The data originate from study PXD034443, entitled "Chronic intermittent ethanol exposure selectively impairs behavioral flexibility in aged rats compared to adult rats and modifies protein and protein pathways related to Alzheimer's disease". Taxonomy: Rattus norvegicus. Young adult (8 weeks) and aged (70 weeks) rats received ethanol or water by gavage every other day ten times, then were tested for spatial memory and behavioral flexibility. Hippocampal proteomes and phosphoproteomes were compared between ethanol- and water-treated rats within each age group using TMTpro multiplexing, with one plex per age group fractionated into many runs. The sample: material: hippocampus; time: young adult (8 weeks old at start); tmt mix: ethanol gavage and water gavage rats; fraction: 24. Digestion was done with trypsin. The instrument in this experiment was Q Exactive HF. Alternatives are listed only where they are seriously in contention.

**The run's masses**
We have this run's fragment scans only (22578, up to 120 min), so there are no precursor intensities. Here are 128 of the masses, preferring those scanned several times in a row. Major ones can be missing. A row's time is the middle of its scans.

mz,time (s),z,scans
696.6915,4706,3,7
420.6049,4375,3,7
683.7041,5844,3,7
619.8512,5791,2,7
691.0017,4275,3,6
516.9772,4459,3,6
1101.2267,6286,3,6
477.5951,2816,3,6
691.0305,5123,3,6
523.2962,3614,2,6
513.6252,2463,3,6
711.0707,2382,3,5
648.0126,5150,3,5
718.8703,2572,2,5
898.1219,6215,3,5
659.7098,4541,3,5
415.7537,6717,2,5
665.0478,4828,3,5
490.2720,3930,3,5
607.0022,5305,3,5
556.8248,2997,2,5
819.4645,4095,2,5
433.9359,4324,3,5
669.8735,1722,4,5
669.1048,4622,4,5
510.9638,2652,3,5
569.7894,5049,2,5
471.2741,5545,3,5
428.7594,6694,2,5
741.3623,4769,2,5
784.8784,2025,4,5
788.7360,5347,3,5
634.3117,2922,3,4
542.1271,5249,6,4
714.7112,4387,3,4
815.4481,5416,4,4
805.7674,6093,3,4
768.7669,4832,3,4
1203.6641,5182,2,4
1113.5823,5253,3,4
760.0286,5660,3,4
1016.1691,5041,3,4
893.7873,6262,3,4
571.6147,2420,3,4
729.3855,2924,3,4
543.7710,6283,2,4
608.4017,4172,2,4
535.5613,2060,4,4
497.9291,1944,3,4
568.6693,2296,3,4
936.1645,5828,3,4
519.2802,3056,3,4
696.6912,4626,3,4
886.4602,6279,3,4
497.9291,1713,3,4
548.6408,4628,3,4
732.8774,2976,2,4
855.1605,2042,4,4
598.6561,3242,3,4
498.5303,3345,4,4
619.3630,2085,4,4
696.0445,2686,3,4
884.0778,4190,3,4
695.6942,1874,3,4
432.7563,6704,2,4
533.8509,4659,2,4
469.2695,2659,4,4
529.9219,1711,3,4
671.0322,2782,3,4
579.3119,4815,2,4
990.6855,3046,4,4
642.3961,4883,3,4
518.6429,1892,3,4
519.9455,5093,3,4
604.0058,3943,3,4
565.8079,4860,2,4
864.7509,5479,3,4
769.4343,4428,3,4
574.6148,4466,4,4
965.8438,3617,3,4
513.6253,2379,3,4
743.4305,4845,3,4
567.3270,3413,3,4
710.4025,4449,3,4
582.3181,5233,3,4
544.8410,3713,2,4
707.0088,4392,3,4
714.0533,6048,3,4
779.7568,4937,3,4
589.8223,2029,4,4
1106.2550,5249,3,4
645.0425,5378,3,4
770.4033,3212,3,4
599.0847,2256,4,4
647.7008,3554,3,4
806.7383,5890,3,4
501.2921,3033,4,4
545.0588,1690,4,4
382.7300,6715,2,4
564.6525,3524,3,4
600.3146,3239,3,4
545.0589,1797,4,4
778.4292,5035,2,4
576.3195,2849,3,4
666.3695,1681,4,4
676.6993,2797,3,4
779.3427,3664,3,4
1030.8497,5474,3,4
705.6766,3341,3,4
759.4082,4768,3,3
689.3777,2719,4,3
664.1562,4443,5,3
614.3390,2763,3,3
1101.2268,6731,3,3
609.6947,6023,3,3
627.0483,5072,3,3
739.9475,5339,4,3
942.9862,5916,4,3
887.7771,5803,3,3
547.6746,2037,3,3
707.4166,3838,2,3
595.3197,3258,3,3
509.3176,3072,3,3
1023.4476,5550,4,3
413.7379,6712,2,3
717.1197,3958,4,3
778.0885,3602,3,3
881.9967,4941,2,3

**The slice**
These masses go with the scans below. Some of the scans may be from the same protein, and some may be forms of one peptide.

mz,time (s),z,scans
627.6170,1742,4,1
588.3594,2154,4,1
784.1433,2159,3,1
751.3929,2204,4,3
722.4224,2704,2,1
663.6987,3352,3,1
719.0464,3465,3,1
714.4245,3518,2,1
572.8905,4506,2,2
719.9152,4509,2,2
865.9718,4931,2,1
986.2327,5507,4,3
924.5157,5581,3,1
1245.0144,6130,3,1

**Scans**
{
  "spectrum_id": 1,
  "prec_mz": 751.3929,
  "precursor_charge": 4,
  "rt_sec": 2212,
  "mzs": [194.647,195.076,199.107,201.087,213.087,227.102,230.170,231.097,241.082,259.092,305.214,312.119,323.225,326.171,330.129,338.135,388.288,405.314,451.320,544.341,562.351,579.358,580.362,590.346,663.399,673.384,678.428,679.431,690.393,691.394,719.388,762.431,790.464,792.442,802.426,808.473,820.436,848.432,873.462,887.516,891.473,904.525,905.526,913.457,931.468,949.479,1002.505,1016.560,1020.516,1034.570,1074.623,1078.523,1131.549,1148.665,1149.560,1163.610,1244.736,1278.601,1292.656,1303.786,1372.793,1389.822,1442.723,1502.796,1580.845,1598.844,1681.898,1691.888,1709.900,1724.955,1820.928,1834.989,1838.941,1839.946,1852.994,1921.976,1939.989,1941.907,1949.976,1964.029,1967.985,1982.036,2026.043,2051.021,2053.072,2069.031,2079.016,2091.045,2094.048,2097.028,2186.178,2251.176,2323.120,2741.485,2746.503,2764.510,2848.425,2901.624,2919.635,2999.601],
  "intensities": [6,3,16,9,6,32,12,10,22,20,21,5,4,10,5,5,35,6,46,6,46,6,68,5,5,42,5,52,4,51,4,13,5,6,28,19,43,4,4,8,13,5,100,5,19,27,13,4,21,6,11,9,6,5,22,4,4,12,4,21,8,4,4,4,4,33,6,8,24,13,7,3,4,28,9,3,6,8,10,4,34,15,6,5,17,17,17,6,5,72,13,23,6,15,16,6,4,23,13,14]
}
Peak assignments:
451.32: y1
580.36: y2
679.43: y3
808.47: y4
905.53: y5
1034.57: y6
1163.61: y7
1292.66: y8
1724.96: y9
259.09: b2
691.39: b3
820.44: b4
949.48: b5
1020.52: b6
1149.56: b7
1278.60: b8
1839.95: b10
562.35: y2-H2O
790.46: y4-H2O
887.52: y5-H2O
1016.56: y6-H2O
241.08: b2-H2O
673.38: b3-H2O
802.43: b4-H2O
931.47: b5-H2O
1002.51: b6-H2O
1131.55: b7-H2O
231.10: a2
663.40: a3
792.44: a4
199.11: internal-EP-CO
201.09: internal-EA
227.10: internal-EP
312.12: internal-EEA-H2O
326.17: internal-PEV
330.13: internal-EEA
762.43: internal-K(tmtpro)EEA
305.21: tag ion
Proposed peptide: EEK(tmtpro)EEAEEK(tmtpro)EEEPEVEK(tmtpro)
Probability correct: 0.99
Source protein: Neurofilament medium polypeptide (Nefm, P12839)

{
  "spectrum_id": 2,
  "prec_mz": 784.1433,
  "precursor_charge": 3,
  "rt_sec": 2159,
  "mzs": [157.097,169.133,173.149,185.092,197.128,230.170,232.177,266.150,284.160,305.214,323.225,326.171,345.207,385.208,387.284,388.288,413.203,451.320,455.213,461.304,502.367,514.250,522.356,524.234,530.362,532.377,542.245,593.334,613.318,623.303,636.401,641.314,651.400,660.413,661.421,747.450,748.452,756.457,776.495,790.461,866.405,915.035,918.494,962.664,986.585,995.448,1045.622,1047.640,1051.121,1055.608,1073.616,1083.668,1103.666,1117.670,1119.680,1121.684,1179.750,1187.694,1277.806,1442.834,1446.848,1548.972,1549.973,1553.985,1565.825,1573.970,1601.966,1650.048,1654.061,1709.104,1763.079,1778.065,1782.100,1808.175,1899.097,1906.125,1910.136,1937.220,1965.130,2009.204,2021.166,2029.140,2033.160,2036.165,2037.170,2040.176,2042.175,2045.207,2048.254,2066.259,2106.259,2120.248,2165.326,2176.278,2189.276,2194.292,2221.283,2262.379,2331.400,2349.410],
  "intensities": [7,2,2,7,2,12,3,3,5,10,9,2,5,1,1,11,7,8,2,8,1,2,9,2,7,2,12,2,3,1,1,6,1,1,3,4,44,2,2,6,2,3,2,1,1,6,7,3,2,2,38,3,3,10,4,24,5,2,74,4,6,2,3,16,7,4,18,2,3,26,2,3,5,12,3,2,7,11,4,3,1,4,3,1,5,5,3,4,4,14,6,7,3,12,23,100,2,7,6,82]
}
Peak assignments:
451.32: y1
522.36: y2
651.40: y3
748.45: y4
1277.81: y6
1083.67: y11 2+
185.09: b2
284.16: b3
413.20: b4
542.25: b5
641.31: b6
1073.62: b7
915.04: b11 2+
266.15: b3-H2O
524.23: b5-H2O
623.30: b6-H2O
1055.61: b7-H2O
157.10: a2
385.21: a4
514.25: a5
613.32: a6
1045.62: a7
326.17: internal-PVE
455.21: internal-PVEE
661.42: internal-EVK(tmtpro)
756.46: internal-PK(tmtpro)PE
790.46: internal-EEVK(tmtpro)
962.66: internal-K(tmtpro)PK(tmtpro)
986.59: internal-PVEEVK(tmtpro)
305.21: tag ion
Proposed peptide: SPVEEVK(tmtpro)PK(tmtpro)PEAK(tmtpro)
Probability correct: 0.99
Source protein: Neurofilament medium polypeptide (Nefm, P12839)

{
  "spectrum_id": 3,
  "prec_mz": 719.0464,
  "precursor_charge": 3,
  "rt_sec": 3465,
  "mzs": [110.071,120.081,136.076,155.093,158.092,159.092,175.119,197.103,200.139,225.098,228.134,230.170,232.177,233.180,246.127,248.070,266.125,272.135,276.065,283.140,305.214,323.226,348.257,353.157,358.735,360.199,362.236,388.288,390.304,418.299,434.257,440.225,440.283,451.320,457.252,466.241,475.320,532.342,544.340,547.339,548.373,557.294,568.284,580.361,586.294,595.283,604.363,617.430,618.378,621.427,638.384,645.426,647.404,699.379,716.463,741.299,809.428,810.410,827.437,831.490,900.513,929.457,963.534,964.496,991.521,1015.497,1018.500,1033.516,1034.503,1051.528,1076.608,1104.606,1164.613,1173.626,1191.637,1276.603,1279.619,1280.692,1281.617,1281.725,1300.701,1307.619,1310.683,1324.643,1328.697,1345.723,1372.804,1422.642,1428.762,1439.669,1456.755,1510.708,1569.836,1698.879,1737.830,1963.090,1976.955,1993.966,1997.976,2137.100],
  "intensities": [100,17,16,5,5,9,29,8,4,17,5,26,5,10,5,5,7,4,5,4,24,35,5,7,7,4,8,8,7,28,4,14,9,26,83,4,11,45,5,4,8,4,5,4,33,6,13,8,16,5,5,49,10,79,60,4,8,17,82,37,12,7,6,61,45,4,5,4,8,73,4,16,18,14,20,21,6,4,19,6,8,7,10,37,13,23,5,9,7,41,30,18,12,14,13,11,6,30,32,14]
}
Peak assignments:
175.12: y1
360.20: y3
457.25: y4
586.29: y5
699.38: y6
827.44: y7
964.50: y8
1051.53: y9
1164.61: y10
1324.64: y11
1439.67: y12
1510.71: y13
1737.83: y15
418.30: b1
532.34: b2
645.43: b3
716.46: b4
831.49: b5
991.52: b6
1104.61: b7
1191.64: b8
1328.70: b9
1456.76: b10
1569.84: b11
1698.88: b12
158.09: y1-NH3
272.14: y2-NH3
440.23: y4-NH3
568.28: y5-H2O
809.43: y7-H2O
810.41: y7-NH3
1033.52: y9-H2O
1034.50: y9-NH3
1307.62: y11-NH3
1422.64: y12-NH3
1173.63: b8-H2O
1310.68: b9-H2O
390.30: a1
617.43: a3
1076.61: a7
1300.70: a9
1428.76: a10
197.10: internal-SH-CO
200.14: internal-NL-CO
225.10: internal-SH
228.13: internal-NL
248.07: internal-N(deam)C(cam)-CO
266.13: internal-HQ
276.07: internal-N(deam)C(cam)
283.14: internal-PAN
353.16: internal-SHQ
466.24: internal-ISHQ
110.07: H immonium
305.21: tag ion
Proposed peptide: (tmtpro)-INLAN(deam)C(cam)ISHQIEPANR
Probability correct: 0.99
Source protein: Anillin, actin binding protein (Anln, A0A8I6AE50)

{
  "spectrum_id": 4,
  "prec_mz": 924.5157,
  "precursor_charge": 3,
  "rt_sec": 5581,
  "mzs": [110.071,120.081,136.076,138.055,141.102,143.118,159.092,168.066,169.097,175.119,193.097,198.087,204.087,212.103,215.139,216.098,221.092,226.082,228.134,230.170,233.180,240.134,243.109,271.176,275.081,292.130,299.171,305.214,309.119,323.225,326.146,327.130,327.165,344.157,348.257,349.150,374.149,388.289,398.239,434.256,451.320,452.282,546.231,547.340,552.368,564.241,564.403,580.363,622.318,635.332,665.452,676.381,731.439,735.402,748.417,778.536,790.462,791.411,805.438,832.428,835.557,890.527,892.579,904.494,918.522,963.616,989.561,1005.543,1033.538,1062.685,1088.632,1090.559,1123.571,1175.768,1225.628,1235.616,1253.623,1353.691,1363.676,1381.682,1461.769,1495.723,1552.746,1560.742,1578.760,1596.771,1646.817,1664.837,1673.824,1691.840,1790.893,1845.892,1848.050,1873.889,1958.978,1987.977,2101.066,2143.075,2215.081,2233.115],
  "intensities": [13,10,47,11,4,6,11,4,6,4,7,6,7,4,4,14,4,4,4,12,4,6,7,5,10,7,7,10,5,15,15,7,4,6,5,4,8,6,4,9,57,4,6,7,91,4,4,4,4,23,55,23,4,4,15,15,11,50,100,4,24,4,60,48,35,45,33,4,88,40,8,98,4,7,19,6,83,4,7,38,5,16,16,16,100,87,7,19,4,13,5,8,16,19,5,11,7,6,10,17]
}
Peak assignments:
451.32: y1
552.37: y2
665.45: y3
778.54: y4
835.56: y5
892.58: y6
963.62: y7
1062.69: y8
1175.77: y9
434.26: b1
547.34: b2
676.38: b3
791.41: b4
904.49: b5
1033.54: b6
1090.56: b7
1253.62: b8
1381.68: b9
1495.72: b10
1596.77: b11
1235.62: b8-H2O
1363.68: b9-H2O
1578.76: b11-H2O
1691.84: b12-H2O
1005.54: a6
1225.63: a8
1353.69: a9
193.10: internal-GY-CO
198.09: internal-NT-H2O
215.14: internal-TI
216.10: internal-NT
221.09: internal-GY
228.13: internal-VAG
243.11: internal-QN
292.13: internal-YQ
299.17: internal-AGGL
326.15: internal-QNT-H2O
344.16: internal-QNT
349.15: internal-GYQ
136.08: Y immonium
305.21: tag ion
Proposed peptide: (tmtpro)-ELEDLEGYQNTIVAGGLITK(tmtpro)
Probability correct: 0.99
Source protein: Pre-mRNA processing factor 40 homolog A (Prpf40a, A0ABK0LZG3)

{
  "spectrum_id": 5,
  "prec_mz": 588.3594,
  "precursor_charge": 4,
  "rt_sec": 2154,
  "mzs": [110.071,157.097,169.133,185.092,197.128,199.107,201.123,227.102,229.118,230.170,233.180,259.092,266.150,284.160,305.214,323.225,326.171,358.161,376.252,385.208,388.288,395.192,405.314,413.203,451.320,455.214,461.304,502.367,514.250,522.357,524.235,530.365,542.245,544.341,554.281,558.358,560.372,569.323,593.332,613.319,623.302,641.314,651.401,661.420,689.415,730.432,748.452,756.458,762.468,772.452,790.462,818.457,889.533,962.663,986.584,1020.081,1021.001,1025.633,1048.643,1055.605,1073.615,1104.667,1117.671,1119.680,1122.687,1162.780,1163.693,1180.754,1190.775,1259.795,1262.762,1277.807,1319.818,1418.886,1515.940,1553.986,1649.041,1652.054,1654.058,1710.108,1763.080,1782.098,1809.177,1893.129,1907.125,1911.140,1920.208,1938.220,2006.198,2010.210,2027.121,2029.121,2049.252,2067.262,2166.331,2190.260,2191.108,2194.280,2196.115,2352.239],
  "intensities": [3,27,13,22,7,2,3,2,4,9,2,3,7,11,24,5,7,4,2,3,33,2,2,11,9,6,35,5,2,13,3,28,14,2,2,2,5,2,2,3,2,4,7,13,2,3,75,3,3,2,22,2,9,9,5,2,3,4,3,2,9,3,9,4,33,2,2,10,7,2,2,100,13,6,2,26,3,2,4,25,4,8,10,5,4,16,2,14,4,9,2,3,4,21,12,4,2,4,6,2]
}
Same neutral mass as scan 2, at another charge and at about the same time. Recurring here: scan 2's b5, b6, b7, y1, y2, y3, y4 and y6.
Peak assignments:
451.32: y1
522.36: y2
651.40: y3
748.45: y4
1180.75: y5
1277.81: y6
1710.11: y7
1809.18: y8
1938.22: y9
2067.26: y10
2166.33: y11
185.09: b2
284.16: b3
413.20: b4
542.25: b5
641.31: b6
1073.62: b7
1259.80: y6-H2O
1920.21: y9-H2O
2049.25: y10-H2O
266.15: b3-H2O
395.19: b4-H2O
524.24: b5-H2O
623.30: b6-H2O
1055.61: b7-H2O
157.10: a2
385.21: a4
514.25: a5
613.32: a6
169.13: internal-PV-CO
197.13: internal-PV
199.11: internal-PE-CO
201.12: internal-VE-CO
227.10: internal-PE
229.12: internal-VE
259.09: internal-EE
326.17: internal-PVE
358.16: internal-VEE
455.21: internal-PVEE
502.37: internal-K(tmtpro)P-CO
530.37: internal-K(tmtpro)P
554.28: internal-PVEEV
661.42: internal-EVK(tmtpro)
756.46: internal-PK(tmtpro)PE
790.46: internal-EEVK(tmtpro)
962.66: internal-K(tmtpro)PK(tmtpro)
986.58: internal-PVEEVK(tmtpro)
305.21: tag ion
Proposed peptide: SPVEEVK(tmtpro)PK(tmtpro)PEAK(tmtpro)
Probability correct: 0.99
Source protein: Neurofilament medium polypeptide (Nefm, P12839)

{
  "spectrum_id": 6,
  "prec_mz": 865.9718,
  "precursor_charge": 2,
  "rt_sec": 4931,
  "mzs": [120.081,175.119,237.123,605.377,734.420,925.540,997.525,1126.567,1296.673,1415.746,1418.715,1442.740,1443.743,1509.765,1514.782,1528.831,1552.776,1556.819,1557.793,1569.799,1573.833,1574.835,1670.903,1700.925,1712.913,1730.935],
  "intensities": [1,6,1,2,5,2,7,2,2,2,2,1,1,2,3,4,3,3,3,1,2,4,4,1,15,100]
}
Peak assignments:
175.12: y1
605.38: y5
734.42: y6
997.53: b6
1126.57: b7
1296.67: b9
1443.74: b10
1556.82: b11
1415.75: a10
1528.83: a11
1730.94: precursor
120.08: F immonium
Proposed peptide: (tmtpro)-VQSLQDEVAFLR + a sodium ion in place of a proton (+21.982 Da) (site open)
Probability correct: 0.40
Source protein: Neurofilament medium polypeptide (Nefm, P12839), if the peptide is right

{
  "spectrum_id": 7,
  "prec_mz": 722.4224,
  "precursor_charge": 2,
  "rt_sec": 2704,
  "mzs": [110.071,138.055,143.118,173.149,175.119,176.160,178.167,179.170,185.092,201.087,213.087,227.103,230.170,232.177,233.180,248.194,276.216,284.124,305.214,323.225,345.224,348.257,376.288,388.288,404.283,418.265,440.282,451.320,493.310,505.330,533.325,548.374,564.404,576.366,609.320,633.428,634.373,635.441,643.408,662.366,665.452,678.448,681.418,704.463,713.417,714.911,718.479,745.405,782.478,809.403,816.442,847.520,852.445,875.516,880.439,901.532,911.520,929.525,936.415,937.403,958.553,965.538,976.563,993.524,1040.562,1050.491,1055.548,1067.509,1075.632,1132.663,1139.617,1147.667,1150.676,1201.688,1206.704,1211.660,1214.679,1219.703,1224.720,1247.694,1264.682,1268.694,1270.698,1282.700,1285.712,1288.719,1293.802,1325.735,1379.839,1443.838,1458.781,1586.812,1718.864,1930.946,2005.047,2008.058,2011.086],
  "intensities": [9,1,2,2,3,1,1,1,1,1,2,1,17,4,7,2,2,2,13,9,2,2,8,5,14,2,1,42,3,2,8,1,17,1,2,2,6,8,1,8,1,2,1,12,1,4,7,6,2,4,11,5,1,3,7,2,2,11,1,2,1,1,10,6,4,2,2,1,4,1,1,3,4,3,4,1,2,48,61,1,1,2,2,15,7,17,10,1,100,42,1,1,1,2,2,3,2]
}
Peak assignments:
451.32: y1
564.40: y2
635.44: y3
782.48: y4
911.52: y5
1040.56: y6
404.28: b1
533.33: b2
662.37: b3
809.40: b4
880.44: b5
993.52: b6
718.48: y4-CH4SO
847.52: y5-CH4SO
976.56: y6-CH4SO
745.41: b4-CH4SO
816.44: b5-CH4SO
929.53: b6-CH4SO
376.29: a1
505.33: a2
634.37: a3
852.45: a5
713.42: precursor-H2O 2+
1443.84: precursor
305.21: tag ion
Proposed peptide: (tmtpro)-VEEM(ox)AIK(tmtpro)
Probability correct: 0.95
Source protein: Neurofilament medium polypeptide (Nefm, P12839)

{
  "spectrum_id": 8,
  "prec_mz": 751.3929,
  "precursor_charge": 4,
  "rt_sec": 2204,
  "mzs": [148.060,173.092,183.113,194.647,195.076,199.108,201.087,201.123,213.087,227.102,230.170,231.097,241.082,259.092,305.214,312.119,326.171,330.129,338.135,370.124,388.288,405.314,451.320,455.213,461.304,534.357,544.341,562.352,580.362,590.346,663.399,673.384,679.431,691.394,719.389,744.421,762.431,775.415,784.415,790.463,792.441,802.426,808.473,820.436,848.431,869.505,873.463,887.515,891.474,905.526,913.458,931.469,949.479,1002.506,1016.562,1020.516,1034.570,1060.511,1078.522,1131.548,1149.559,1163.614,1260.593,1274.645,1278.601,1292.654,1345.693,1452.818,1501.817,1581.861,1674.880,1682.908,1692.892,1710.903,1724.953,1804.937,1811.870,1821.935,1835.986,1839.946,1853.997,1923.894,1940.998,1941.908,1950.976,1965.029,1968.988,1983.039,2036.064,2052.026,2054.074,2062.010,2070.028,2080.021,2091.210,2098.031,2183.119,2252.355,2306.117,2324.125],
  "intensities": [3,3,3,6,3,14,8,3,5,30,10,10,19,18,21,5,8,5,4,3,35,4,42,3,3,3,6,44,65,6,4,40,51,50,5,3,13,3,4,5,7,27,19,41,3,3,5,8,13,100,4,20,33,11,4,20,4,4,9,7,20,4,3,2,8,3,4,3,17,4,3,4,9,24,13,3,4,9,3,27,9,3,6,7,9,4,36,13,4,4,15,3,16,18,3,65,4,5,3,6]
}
The same precursor as scan 1 and at about the same time. Recurring here: that scan's y2, y3, y4, y5, y6, y7, y8 and y9.
Peak assignments:
451.32: y1
580.36: y2
679.43: y3
808.47: y4
905.53: y5
1034.57: y6
1163.61: y7
1292.65: y8
1724.95: y9
1854.00: y10
1983.04: y11
2054.07: y12
2183.12: y13
259.09: b2
691.39: b3
820.44: b4
949.48: b5
1020.52: b6
1149.56: b7
1278.60: b8
1710.90: b9
1839.95: b10
1968.99: b11
2098.03: b12
2324.13: b14
562.35: y2-H2O
790.46: y4-H2O
887.52: y5-H2O
1016.56: y6-H2O
1274.65: y8-H2O
1835.99: y10-H2O
1965.03: y11-H2O
2036.06: y12-H2O
241.08: b2-H2O
673.38: b3-H2O
802.43: b4-H2O
931.47: b5-H2O
1002.51: b6-H2O
1131.55: b7-H2O
1260.59: b8-H2O
1692.89: b9-H2O
1821.94: b10-H2O
1950.98: b11-H2O
2080.02: b12-H2O
2306.12: b14-H2O
231.10: a2
663.40: a3
792.44: a4
1682.91: a9
1941.00: a11
2070.03: a12
173.09: internal-EA-CO
199.11: internal-EP-CO
201.09: internal-EA
227.10: internal-EP
312.12: internal-EEA-H2O
326.17: internal-PEV
330.13: internal-EEA
455.21: internal-EPEV
762.43: internal-K(tmtpro)EEA
305.21: tag ion
Proposed peptide: EEK(tmtpro)EEAEEK(tmtpro)EEEPEVEK(tmtpro)
Probability correct: 0.99
Source protein: Neurofilament medium polypeptide (Nefm, P12839)

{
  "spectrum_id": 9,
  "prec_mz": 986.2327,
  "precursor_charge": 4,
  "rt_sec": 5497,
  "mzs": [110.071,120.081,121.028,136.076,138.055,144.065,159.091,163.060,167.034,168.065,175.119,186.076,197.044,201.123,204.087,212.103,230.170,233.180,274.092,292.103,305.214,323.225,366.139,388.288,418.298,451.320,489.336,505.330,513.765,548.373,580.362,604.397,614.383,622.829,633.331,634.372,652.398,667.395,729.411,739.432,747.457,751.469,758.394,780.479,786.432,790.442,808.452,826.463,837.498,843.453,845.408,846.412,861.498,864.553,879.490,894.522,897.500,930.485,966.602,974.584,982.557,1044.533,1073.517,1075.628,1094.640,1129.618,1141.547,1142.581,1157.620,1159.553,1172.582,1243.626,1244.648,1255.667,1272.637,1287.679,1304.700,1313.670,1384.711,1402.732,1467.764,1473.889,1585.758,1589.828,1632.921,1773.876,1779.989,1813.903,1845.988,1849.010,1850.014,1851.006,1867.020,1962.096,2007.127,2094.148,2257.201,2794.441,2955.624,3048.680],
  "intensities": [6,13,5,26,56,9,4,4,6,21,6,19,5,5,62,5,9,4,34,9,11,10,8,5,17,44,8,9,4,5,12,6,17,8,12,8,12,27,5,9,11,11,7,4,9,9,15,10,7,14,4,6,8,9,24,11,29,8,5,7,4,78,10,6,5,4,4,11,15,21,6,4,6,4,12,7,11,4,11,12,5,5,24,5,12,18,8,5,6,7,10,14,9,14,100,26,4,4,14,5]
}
Peak assignments:
451.32: y1
614.38: y2
729.41: y3
786.43: y4
843.45: y5
930.49: y6
1159.55: y9
1272.64: y10
418.30: b1
489.34: b2
652.40: b3
739.43: b4
826.46: b5
897.50: b6
1044.53: b7
1157.62: b8
1244.65: b9
1402.73: b11
513.77: y8-H2O 2+
1141.55: y9-H2O
808.45: b5-H2O
879.49: b6-H2O
1313.67: b10-H2O
1384.71: b11-H2O
1467.76: b12-CH4SO
1129.62: a8
120.08: F immonium
136.08: Y immonium
305.21: tag ion
Proposed peptide: (tmtpro)-LAYSSAM(ox)LSSAESSLDFSQSSSLLN(deam)GGSGGDYK(tmtpro)
Probability correct: 0.90
Source protein: Neurofilament medium polypeptide (Nefm, P12839)

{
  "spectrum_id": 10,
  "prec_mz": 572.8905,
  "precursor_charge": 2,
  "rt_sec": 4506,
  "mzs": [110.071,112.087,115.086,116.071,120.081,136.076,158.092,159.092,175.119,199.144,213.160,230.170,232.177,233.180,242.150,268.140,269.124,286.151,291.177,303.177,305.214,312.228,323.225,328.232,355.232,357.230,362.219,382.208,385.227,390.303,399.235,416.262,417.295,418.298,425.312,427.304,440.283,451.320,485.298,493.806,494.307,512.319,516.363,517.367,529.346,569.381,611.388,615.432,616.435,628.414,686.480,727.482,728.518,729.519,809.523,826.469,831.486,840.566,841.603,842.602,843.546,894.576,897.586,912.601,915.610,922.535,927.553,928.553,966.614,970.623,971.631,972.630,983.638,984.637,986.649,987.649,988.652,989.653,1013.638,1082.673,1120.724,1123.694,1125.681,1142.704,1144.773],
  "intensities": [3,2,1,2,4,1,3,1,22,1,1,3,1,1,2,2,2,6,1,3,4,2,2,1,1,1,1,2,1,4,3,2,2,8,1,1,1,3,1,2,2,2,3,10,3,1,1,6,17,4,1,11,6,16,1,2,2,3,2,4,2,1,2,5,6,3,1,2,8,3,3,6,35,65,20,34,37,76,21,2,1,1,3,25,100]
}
Peak assignments:
175.12: y1
303.18: y2
416.26: y3
529.35: y4
628.41: y5
727.48: y6
418.30: b1
517.37: b2
616.44: b3
729.52: b4
842.60: b5
158.09: y1-NH3
286.15: y2-NH3
399.24: y3-NH3
512.32: y4-NH3
611.39: y5-NH3
390.30: a1
1144.77: precursor
112.09: R-NH3 immonium
305.21: tag ion
Proposed peptide: (tmtpro)-IVVLLQR
Probability correct: 0.50
Lower-ranked matches: (tmtpro)-LVVLLQR - 0.50
Source protein: Rho guanine nucleotide exchange factor 11 (Arhgef11, Q9ES67) (or a close relative)

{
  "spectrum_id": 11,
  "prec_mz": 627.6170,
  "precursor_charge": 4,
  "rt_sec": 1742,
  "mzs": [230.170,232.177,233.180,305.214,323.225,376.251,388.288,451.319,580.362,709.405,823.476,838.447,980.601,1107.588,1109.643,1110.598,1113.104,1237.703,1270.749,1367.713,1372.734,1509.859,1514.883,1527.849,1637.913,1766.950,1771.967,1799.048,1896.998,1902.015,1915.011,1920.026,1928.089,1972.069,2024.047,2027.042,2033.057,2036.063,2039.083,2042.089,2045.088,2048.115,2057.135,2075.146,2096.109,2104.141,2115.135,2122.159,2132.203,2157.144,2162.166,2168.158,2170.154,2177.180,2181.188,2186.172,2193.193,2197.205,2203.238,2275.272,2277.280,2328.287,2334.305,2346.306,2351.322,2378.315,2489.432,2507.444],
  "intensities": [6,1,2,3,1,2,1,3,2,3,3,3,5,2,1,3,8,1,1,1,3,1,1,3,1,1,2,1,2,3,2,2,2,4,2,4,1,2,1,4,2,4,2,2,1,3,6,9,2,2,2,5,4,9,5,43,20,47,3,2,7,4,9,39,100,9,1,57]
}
Peak assignments:
451.32: y1
580.36: y2
709.41: y3
838.45: y4
1270.75: y5
1527.85: y7
2132.20: y10
376.25: b1
980.60: b4
1109.64: b5
1237.70: b6
1799.05: b8
1928.09: b9
2057.14: b10
2507.44: precursor
305.21: tag ion
Proposed peptide: (tmtpro)-AGK(tmtpro)DEQK(tmtpro)EEEK(tmtpro)
Probability correct: 0.90
Source protein: Neurofilament medium polypeptide (Nefm, P12839)

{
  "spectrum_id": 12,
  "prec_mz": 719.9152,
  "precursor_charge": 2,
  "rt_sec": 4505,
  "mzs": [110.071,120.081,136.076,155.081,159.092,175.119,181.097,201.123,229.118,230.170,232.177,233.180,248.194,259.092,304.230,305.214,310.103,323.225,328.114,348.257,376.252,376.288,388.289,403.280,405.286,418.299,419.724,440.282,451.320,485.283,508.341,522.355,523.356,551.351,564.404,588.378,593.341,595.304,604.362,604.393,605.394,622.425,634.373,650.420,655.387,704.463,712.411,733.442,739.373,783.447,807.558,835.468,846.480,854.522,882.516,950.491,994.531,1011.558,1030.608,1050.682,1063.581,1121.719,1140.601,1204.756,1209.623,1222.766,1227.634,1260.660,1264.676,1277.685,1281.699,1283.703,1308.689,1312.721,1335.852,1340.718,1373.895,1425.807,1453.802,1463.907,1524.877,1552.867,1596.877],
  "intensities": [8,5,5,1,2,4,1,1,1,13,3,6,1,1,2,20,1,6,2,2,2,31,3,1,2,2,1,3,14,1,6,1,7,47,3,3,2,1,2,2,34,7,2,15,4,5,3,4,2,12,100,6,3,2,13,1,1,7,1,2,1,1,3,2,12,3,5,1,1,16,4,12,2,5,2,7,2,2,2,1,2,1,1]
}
Peak assignments:
175.12: y1
593.34: y5
835.47: y7
950.49: y8
1063.58: y9
376.25: b1
604.36: b3
846.48: b5
1030.61: b7
348.26: a1
136.08: Y immonium
305.21: tag ion
Proposed peptide: (tmtpro)-ALDIEIAAYR
Probability correct: 0.75
Source protein: Neurofilament medium polypeptide (Nefm, P12839) (or a close relative), if the peptide is right

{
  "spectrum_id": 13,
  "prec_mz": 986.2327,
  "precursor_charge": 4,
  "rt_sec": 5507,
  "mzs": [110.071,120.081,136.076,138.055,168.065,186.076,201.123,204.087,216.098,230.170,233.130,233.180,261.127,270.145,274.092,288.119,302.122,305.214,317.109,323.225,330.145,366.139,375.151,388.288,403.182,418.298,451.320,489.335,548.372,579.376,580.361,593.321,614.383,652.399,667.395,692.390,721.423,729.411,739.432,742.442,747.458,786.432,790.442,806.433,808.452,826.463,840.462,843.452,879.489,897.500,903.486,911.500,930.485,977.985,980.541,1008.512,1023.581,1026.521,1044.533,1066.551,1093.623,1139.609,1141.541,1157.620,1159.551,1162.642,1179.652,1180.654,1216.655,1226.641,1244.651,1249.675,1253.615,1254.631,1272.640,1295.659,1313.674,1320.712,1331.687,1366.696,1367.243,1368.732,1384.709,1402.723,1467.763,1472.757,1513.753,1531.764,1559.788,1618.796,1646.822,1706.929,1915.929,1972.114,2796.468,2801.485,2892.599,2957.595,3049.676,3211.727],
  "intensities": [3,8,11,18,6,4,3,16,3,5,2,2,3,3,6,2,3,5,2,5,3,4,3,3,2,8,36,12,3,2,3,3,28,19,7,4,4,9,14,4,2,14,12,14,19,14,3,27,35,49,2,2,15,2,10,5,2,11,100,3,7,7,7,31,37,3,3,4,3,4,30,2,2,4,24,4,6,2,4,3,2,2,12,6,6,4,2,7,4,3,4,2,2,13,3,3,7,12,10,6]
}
The same precursor as scan 9 and at about the same time. The peaks in common include that scan's y1, y2, y3, y4, y5, y6, y9 and y10.
Peak assignments:
451.32: y1
614.38: y2
729.41: y3
786.43: y4
843.45: y5
930.49: y6
1159.55: y9
1272.64: y10
1472.76: y12
1559.79: y13
1646.82: y14
418.30: b1
489.34: b2
652.40: b3
739.43: b4
826.46: b5
897.50: b6
1044.53: b7
1157.62: b8
1244.65: b9
1331.69: b10
1402.72: b11
1531.76: b12
1618.80: b13
1141.54: y9-H2O
1254.63: y10-H2O
721.42: b4-H2O
808.45: b5-H2O
879.49: b6-H2O
980.54: b7-CH4SO
1026.52: b7-H2O
1093.62: b8-CH4SO
1139.61: b8-H2O
1180.65: b9-CH4SO
1226.64: b9-H2O
1313.67: b10-H2O
1384.71: b11-H2O
1467.76: b12-CH4SO
1513.75: b12-H2O
1915.93: b16-H2O
1216.66: a9
201.12: internal-LS
216.10: internal-SQ
233.13: internal-M(ox)L-CO
261.13: internal-M(ox)L
288.12: internal-SAE
317.11: internal-N(deam)GGS
375.15: internal-SSAE
403.18: internal-SSLD
120.08: F immonium
136.08: Y immonium
305.21: tag ion
Proposed peptide: (tmtpro)-LAYSSAM(ox)LSSAESSLDFSQSSSLLN(deam)GGSGGDYK(tmtpro)
Probability correct: 0.99
Source protein: Neurofilament medium polypeptide (Nefm, P12839)

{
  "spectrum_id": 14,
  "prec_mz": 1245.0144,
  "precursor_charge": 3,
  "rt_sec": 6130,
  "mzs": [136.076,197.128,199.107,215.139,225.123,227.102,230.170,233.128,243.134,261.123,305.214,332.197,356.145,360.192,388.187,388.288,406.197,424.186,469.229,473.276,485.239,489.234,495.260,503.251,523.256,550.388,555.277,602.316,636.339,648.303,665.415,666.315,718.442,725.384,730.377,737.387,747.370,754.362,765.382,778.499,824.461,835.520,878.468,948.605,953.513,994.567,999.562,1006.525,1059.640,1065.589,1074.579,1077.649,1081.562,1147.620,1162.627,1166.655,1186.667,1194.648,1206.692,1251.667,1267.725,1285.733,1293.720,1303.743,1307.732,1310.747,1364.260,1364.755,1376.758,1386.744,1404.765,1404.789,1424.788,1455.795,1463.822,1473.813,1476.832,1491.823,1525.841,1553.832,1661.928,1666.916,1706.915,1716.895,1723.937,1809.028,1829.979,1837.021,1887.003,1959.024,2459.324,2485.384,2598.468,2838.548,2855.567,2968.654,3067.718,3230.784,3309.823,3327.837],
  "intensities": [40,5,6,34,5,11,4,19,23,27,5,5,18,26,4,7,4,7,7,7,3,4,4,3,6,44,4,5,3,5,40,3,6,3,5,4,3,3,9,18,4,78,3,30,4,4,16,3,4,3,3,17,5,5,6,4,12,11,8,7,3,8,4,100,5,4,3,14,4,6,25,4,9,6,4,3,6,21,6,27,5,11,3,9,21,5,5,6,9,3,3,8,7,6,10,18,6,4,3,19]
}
Peak assignments:
550.39: y2
665.42: y3
778.50: y4
835.52: y5
948.61: y6
1077.65: y7
1206.69: y8
1303.74: y9
1404.79: y10
1491.82: y11
1661.93: y13
2485.38: y20
2598.47: y21
1364.26: y22 2+
2855.57: y23
2968.65: y24
3067.72: y25
3230.78: y26
3327.84: y27
243.13: b2
406.20: b3
503.25: b4
666.32: b5
765.38: b6
878.47: b7
1006.53: b8
1404.77: b11
1829.98: b15
1959.02: b16
1059.64: y7-H2O
1285.73: y9-H2O
1473.81: y11-H2O
2838.55: y23-NH3
1525.84: y25-NH3 2+
3309.82: y27-H2O
225.12: b2-H2O
388.19: b3-H2O
485.24: b4-H2O
648.30: b5-H2O
747.37: b6-H2O
1386.74: b11-H2O
215.14: a2
737.39: a6
1376.76: a11
199.11: internal-PT
227.10: internal-PE
233.13: internal-YP-CO
261.12: internal-YP
356.15: internal-PEE
360.19: internal-PYV
424.19: internal-YPY
469.23: internal-PEEL
473.28: internal-PYVI
523.26: internal-YPYV
555.28: internal-PTLNE
718.44: internal-GLDK(tmtpro)
730.38: internal-PYVIQE
136.08: Y immonium
305.21: tag ion
Proposed peptide: EIYPYVIQELRPTLNELGISTPEELGLDK(tmtpro)V
Probability correct: 0.99
Source protein: Cytochrome c oxidase subunit 5A, mitochondrial (Cox5a, P11240)

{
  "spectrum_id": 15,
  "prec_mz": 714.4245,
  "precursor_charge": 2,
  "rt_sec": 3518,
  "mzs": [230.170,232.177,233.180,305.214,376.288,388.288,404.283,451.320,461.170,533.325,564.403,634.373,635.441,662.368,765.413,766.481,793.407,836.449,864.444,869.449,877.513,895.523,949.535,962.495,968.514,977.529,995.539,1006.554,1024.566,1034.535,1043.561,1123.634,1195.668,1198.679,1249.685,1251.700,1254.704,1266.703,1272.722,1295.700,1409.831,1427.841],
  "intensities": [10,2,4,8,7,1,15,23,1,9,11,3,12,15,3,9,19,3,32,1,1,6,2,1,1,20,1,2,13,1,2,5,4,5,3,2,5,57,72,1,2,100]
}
Compared with scan 7, the neutral mass is about 16.00 Da lighter. Shared peaks include that scan's b1, b2, b3, y1, y2 and y3. Moved by the same mass: that scan's b4 to 793.41, b5 to 864.44, b6 to 977.53, y4 to 766.48, y5 to 895.52.
Peak assignments:
451.32: y1
564.40: y2
635.44: y3
766.48: y4
895.52: y5
1024.57: y6
404.28: b1
533.33: b2
662.37: b3
793.41: b4
864.44: b5
977.53: b6
877.51: y5-H2O
1006.55: y6-H2O
376.29: a1
634.37: a3
765.41: a4
836.45: a5
949.54: a6
1427.84: precursor
461.17: internal-EEMA
305.21: tag ion
Proposed peptide: (tmtpro)-VEEMAIK(tmtpro)
Probability correct: 0.95
Source protein: Neurofilament medium polypeptide (Nefm, P12839)

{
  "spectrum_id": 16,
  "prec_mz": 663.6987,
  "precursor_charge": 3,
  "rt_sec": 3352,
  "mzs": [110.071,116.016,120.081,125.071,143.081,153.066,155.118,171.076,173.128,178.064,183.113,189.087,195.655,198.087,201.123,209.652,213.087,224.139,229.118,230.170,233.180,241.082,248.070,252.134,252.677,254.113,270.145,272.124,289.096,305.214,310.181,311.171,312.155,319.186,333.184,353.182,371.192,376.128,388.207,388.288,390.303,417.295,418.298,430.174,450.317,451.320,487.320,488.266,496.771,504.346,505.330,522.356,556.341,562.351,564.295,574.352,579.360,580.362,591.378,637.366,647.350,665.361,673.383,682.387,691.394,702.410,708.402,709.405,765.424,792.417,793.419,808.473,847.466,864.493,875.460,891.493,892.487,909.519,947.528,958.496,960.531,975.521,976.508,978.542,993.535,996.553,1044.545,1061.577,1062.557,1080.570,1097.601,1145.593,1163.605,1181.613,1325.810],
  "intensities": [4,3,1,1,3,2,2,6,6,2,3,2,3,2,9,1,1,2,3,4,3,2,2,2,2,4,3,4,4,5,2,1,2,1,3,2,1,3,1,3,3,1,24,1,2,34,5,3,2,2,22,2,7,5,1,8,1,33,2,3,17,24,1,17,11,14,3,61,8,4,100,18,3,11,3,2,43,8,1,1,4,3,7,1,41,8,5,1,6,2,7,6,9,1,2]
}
Peak assignments:
451.32: y1
580.36: y2
709.41: y3
808.47: y4
909.52: y5
996.55: y6
1097.60: y7
418.30: b1
505.33: b2
665.36: b3
793.42: b4
892.49: b5
993.54: b6
1080.57: b7
1181.61: b8
562.35: y2-H2O
691.39: y3-H2O
978.54: y6-H2O
487.32: b2-H2O
647.35: b3-H2O
875.46: b5-NH3
975.52: b6-H2O
976.51: b6-NH3
1062.56: b7-H2O
1163.61: b8-H2O
390.30: a1
637.37: a3
765.42: a4
864.49: a5
171.08: internal-TS-H2O
173.13: internal-VT-CO
183.11: internal-VT-H2O
189.09: internal-TS
201.12: internal-VT
229.12: internal-VE
248.07: internal-SC(cam)
289.10: internal-C(cam)Q
376.13: internal-SC(cam)Q
305.21: tag ion
Proposed peptide: (tmtpro)-ISC(cam)QVTSTVEEK(tmtpro)
Probability correct: 0.99
Source protein: Anillin, actin binding protein (Anln, A0A8I6AE50)

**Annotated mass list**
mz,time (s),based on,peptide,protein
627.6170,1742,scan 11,(tmtpro)-AGK(tmtpro)DEQK(tmtpro)EEEK(tmtpro),Nefm
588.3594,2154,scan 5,SPVEEVK(tmtpro)PK(tmtpro)PEAK(tmtpro),Nefm
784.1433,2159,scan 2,SPVEEVK(tmtpro)PK(tmtpro)PEAK(tmtpro),Nefm
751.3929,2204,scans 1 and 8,EEK(tmtpro)EEAEEK(tmtpro)EEEPEVEK(tmtpro),Nefm
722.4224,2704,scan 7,(tmtpro)-VEEM(ox)AIK(tmtpro),Nefm
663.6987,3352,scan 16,(tmtpro)-ISC(cam)QVTSTVEEK(tmtpro),Anln
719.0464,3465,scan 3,(tmtpro)-INLAN(deam)C(cam)ISHQIEPANR,Anln
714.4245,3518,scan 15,(tmtpro)-VEEMAIK(tmtpro),Nefm
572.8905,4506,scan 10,(tmtpro)-IVVLLQR (I or L uncertain),Arhgef11 (or a close relative)
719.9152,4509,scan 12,(tmtpro)-ALDIEIAAYR (uncertain),"Nefm (or a close relative), if the peptide is right"
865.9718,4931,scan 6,"(tmtpro)-VQSLQDEVAFLR plus a sodium ion in place of a proton (+21.982 Da), site not determined (only a guess)","Nefm, if the peptide is right"
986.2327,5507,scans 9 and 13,(tmtpro)-LAYSSAM(ox)LSSAESSLDFSQSSSLLN(deam)GGSGGDYK(tmtpro),Nefm
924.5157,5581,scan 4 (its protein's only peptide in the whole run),(tmtpro)-ELEDLEGYQNTIVAGGLITK(tmtpro),Prpf40a (rests on one peptide)
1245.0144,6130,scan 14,EIYPYVIQELRPTLNELGISTPEELGLDK(tmtpro)V,Cox5a

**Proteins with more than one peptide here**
- Scans 1, 2, 5, 7, 8, 9, 11, 13 and 15: 5 peptides of Neurofilament medium polypeptide (Nefm, P12839). These scans cover residues 62-94, 486-502, 585-591 and 609-632 of its 846 residues. Scans 6 and 12 may belong here too.
- Scans 3 and 16: 2 peptides of Anillin, actin binding protein (Anln, A0A8I6AE50). These scans cover residues 986-997 and 1042-1057 of its 1134 residues.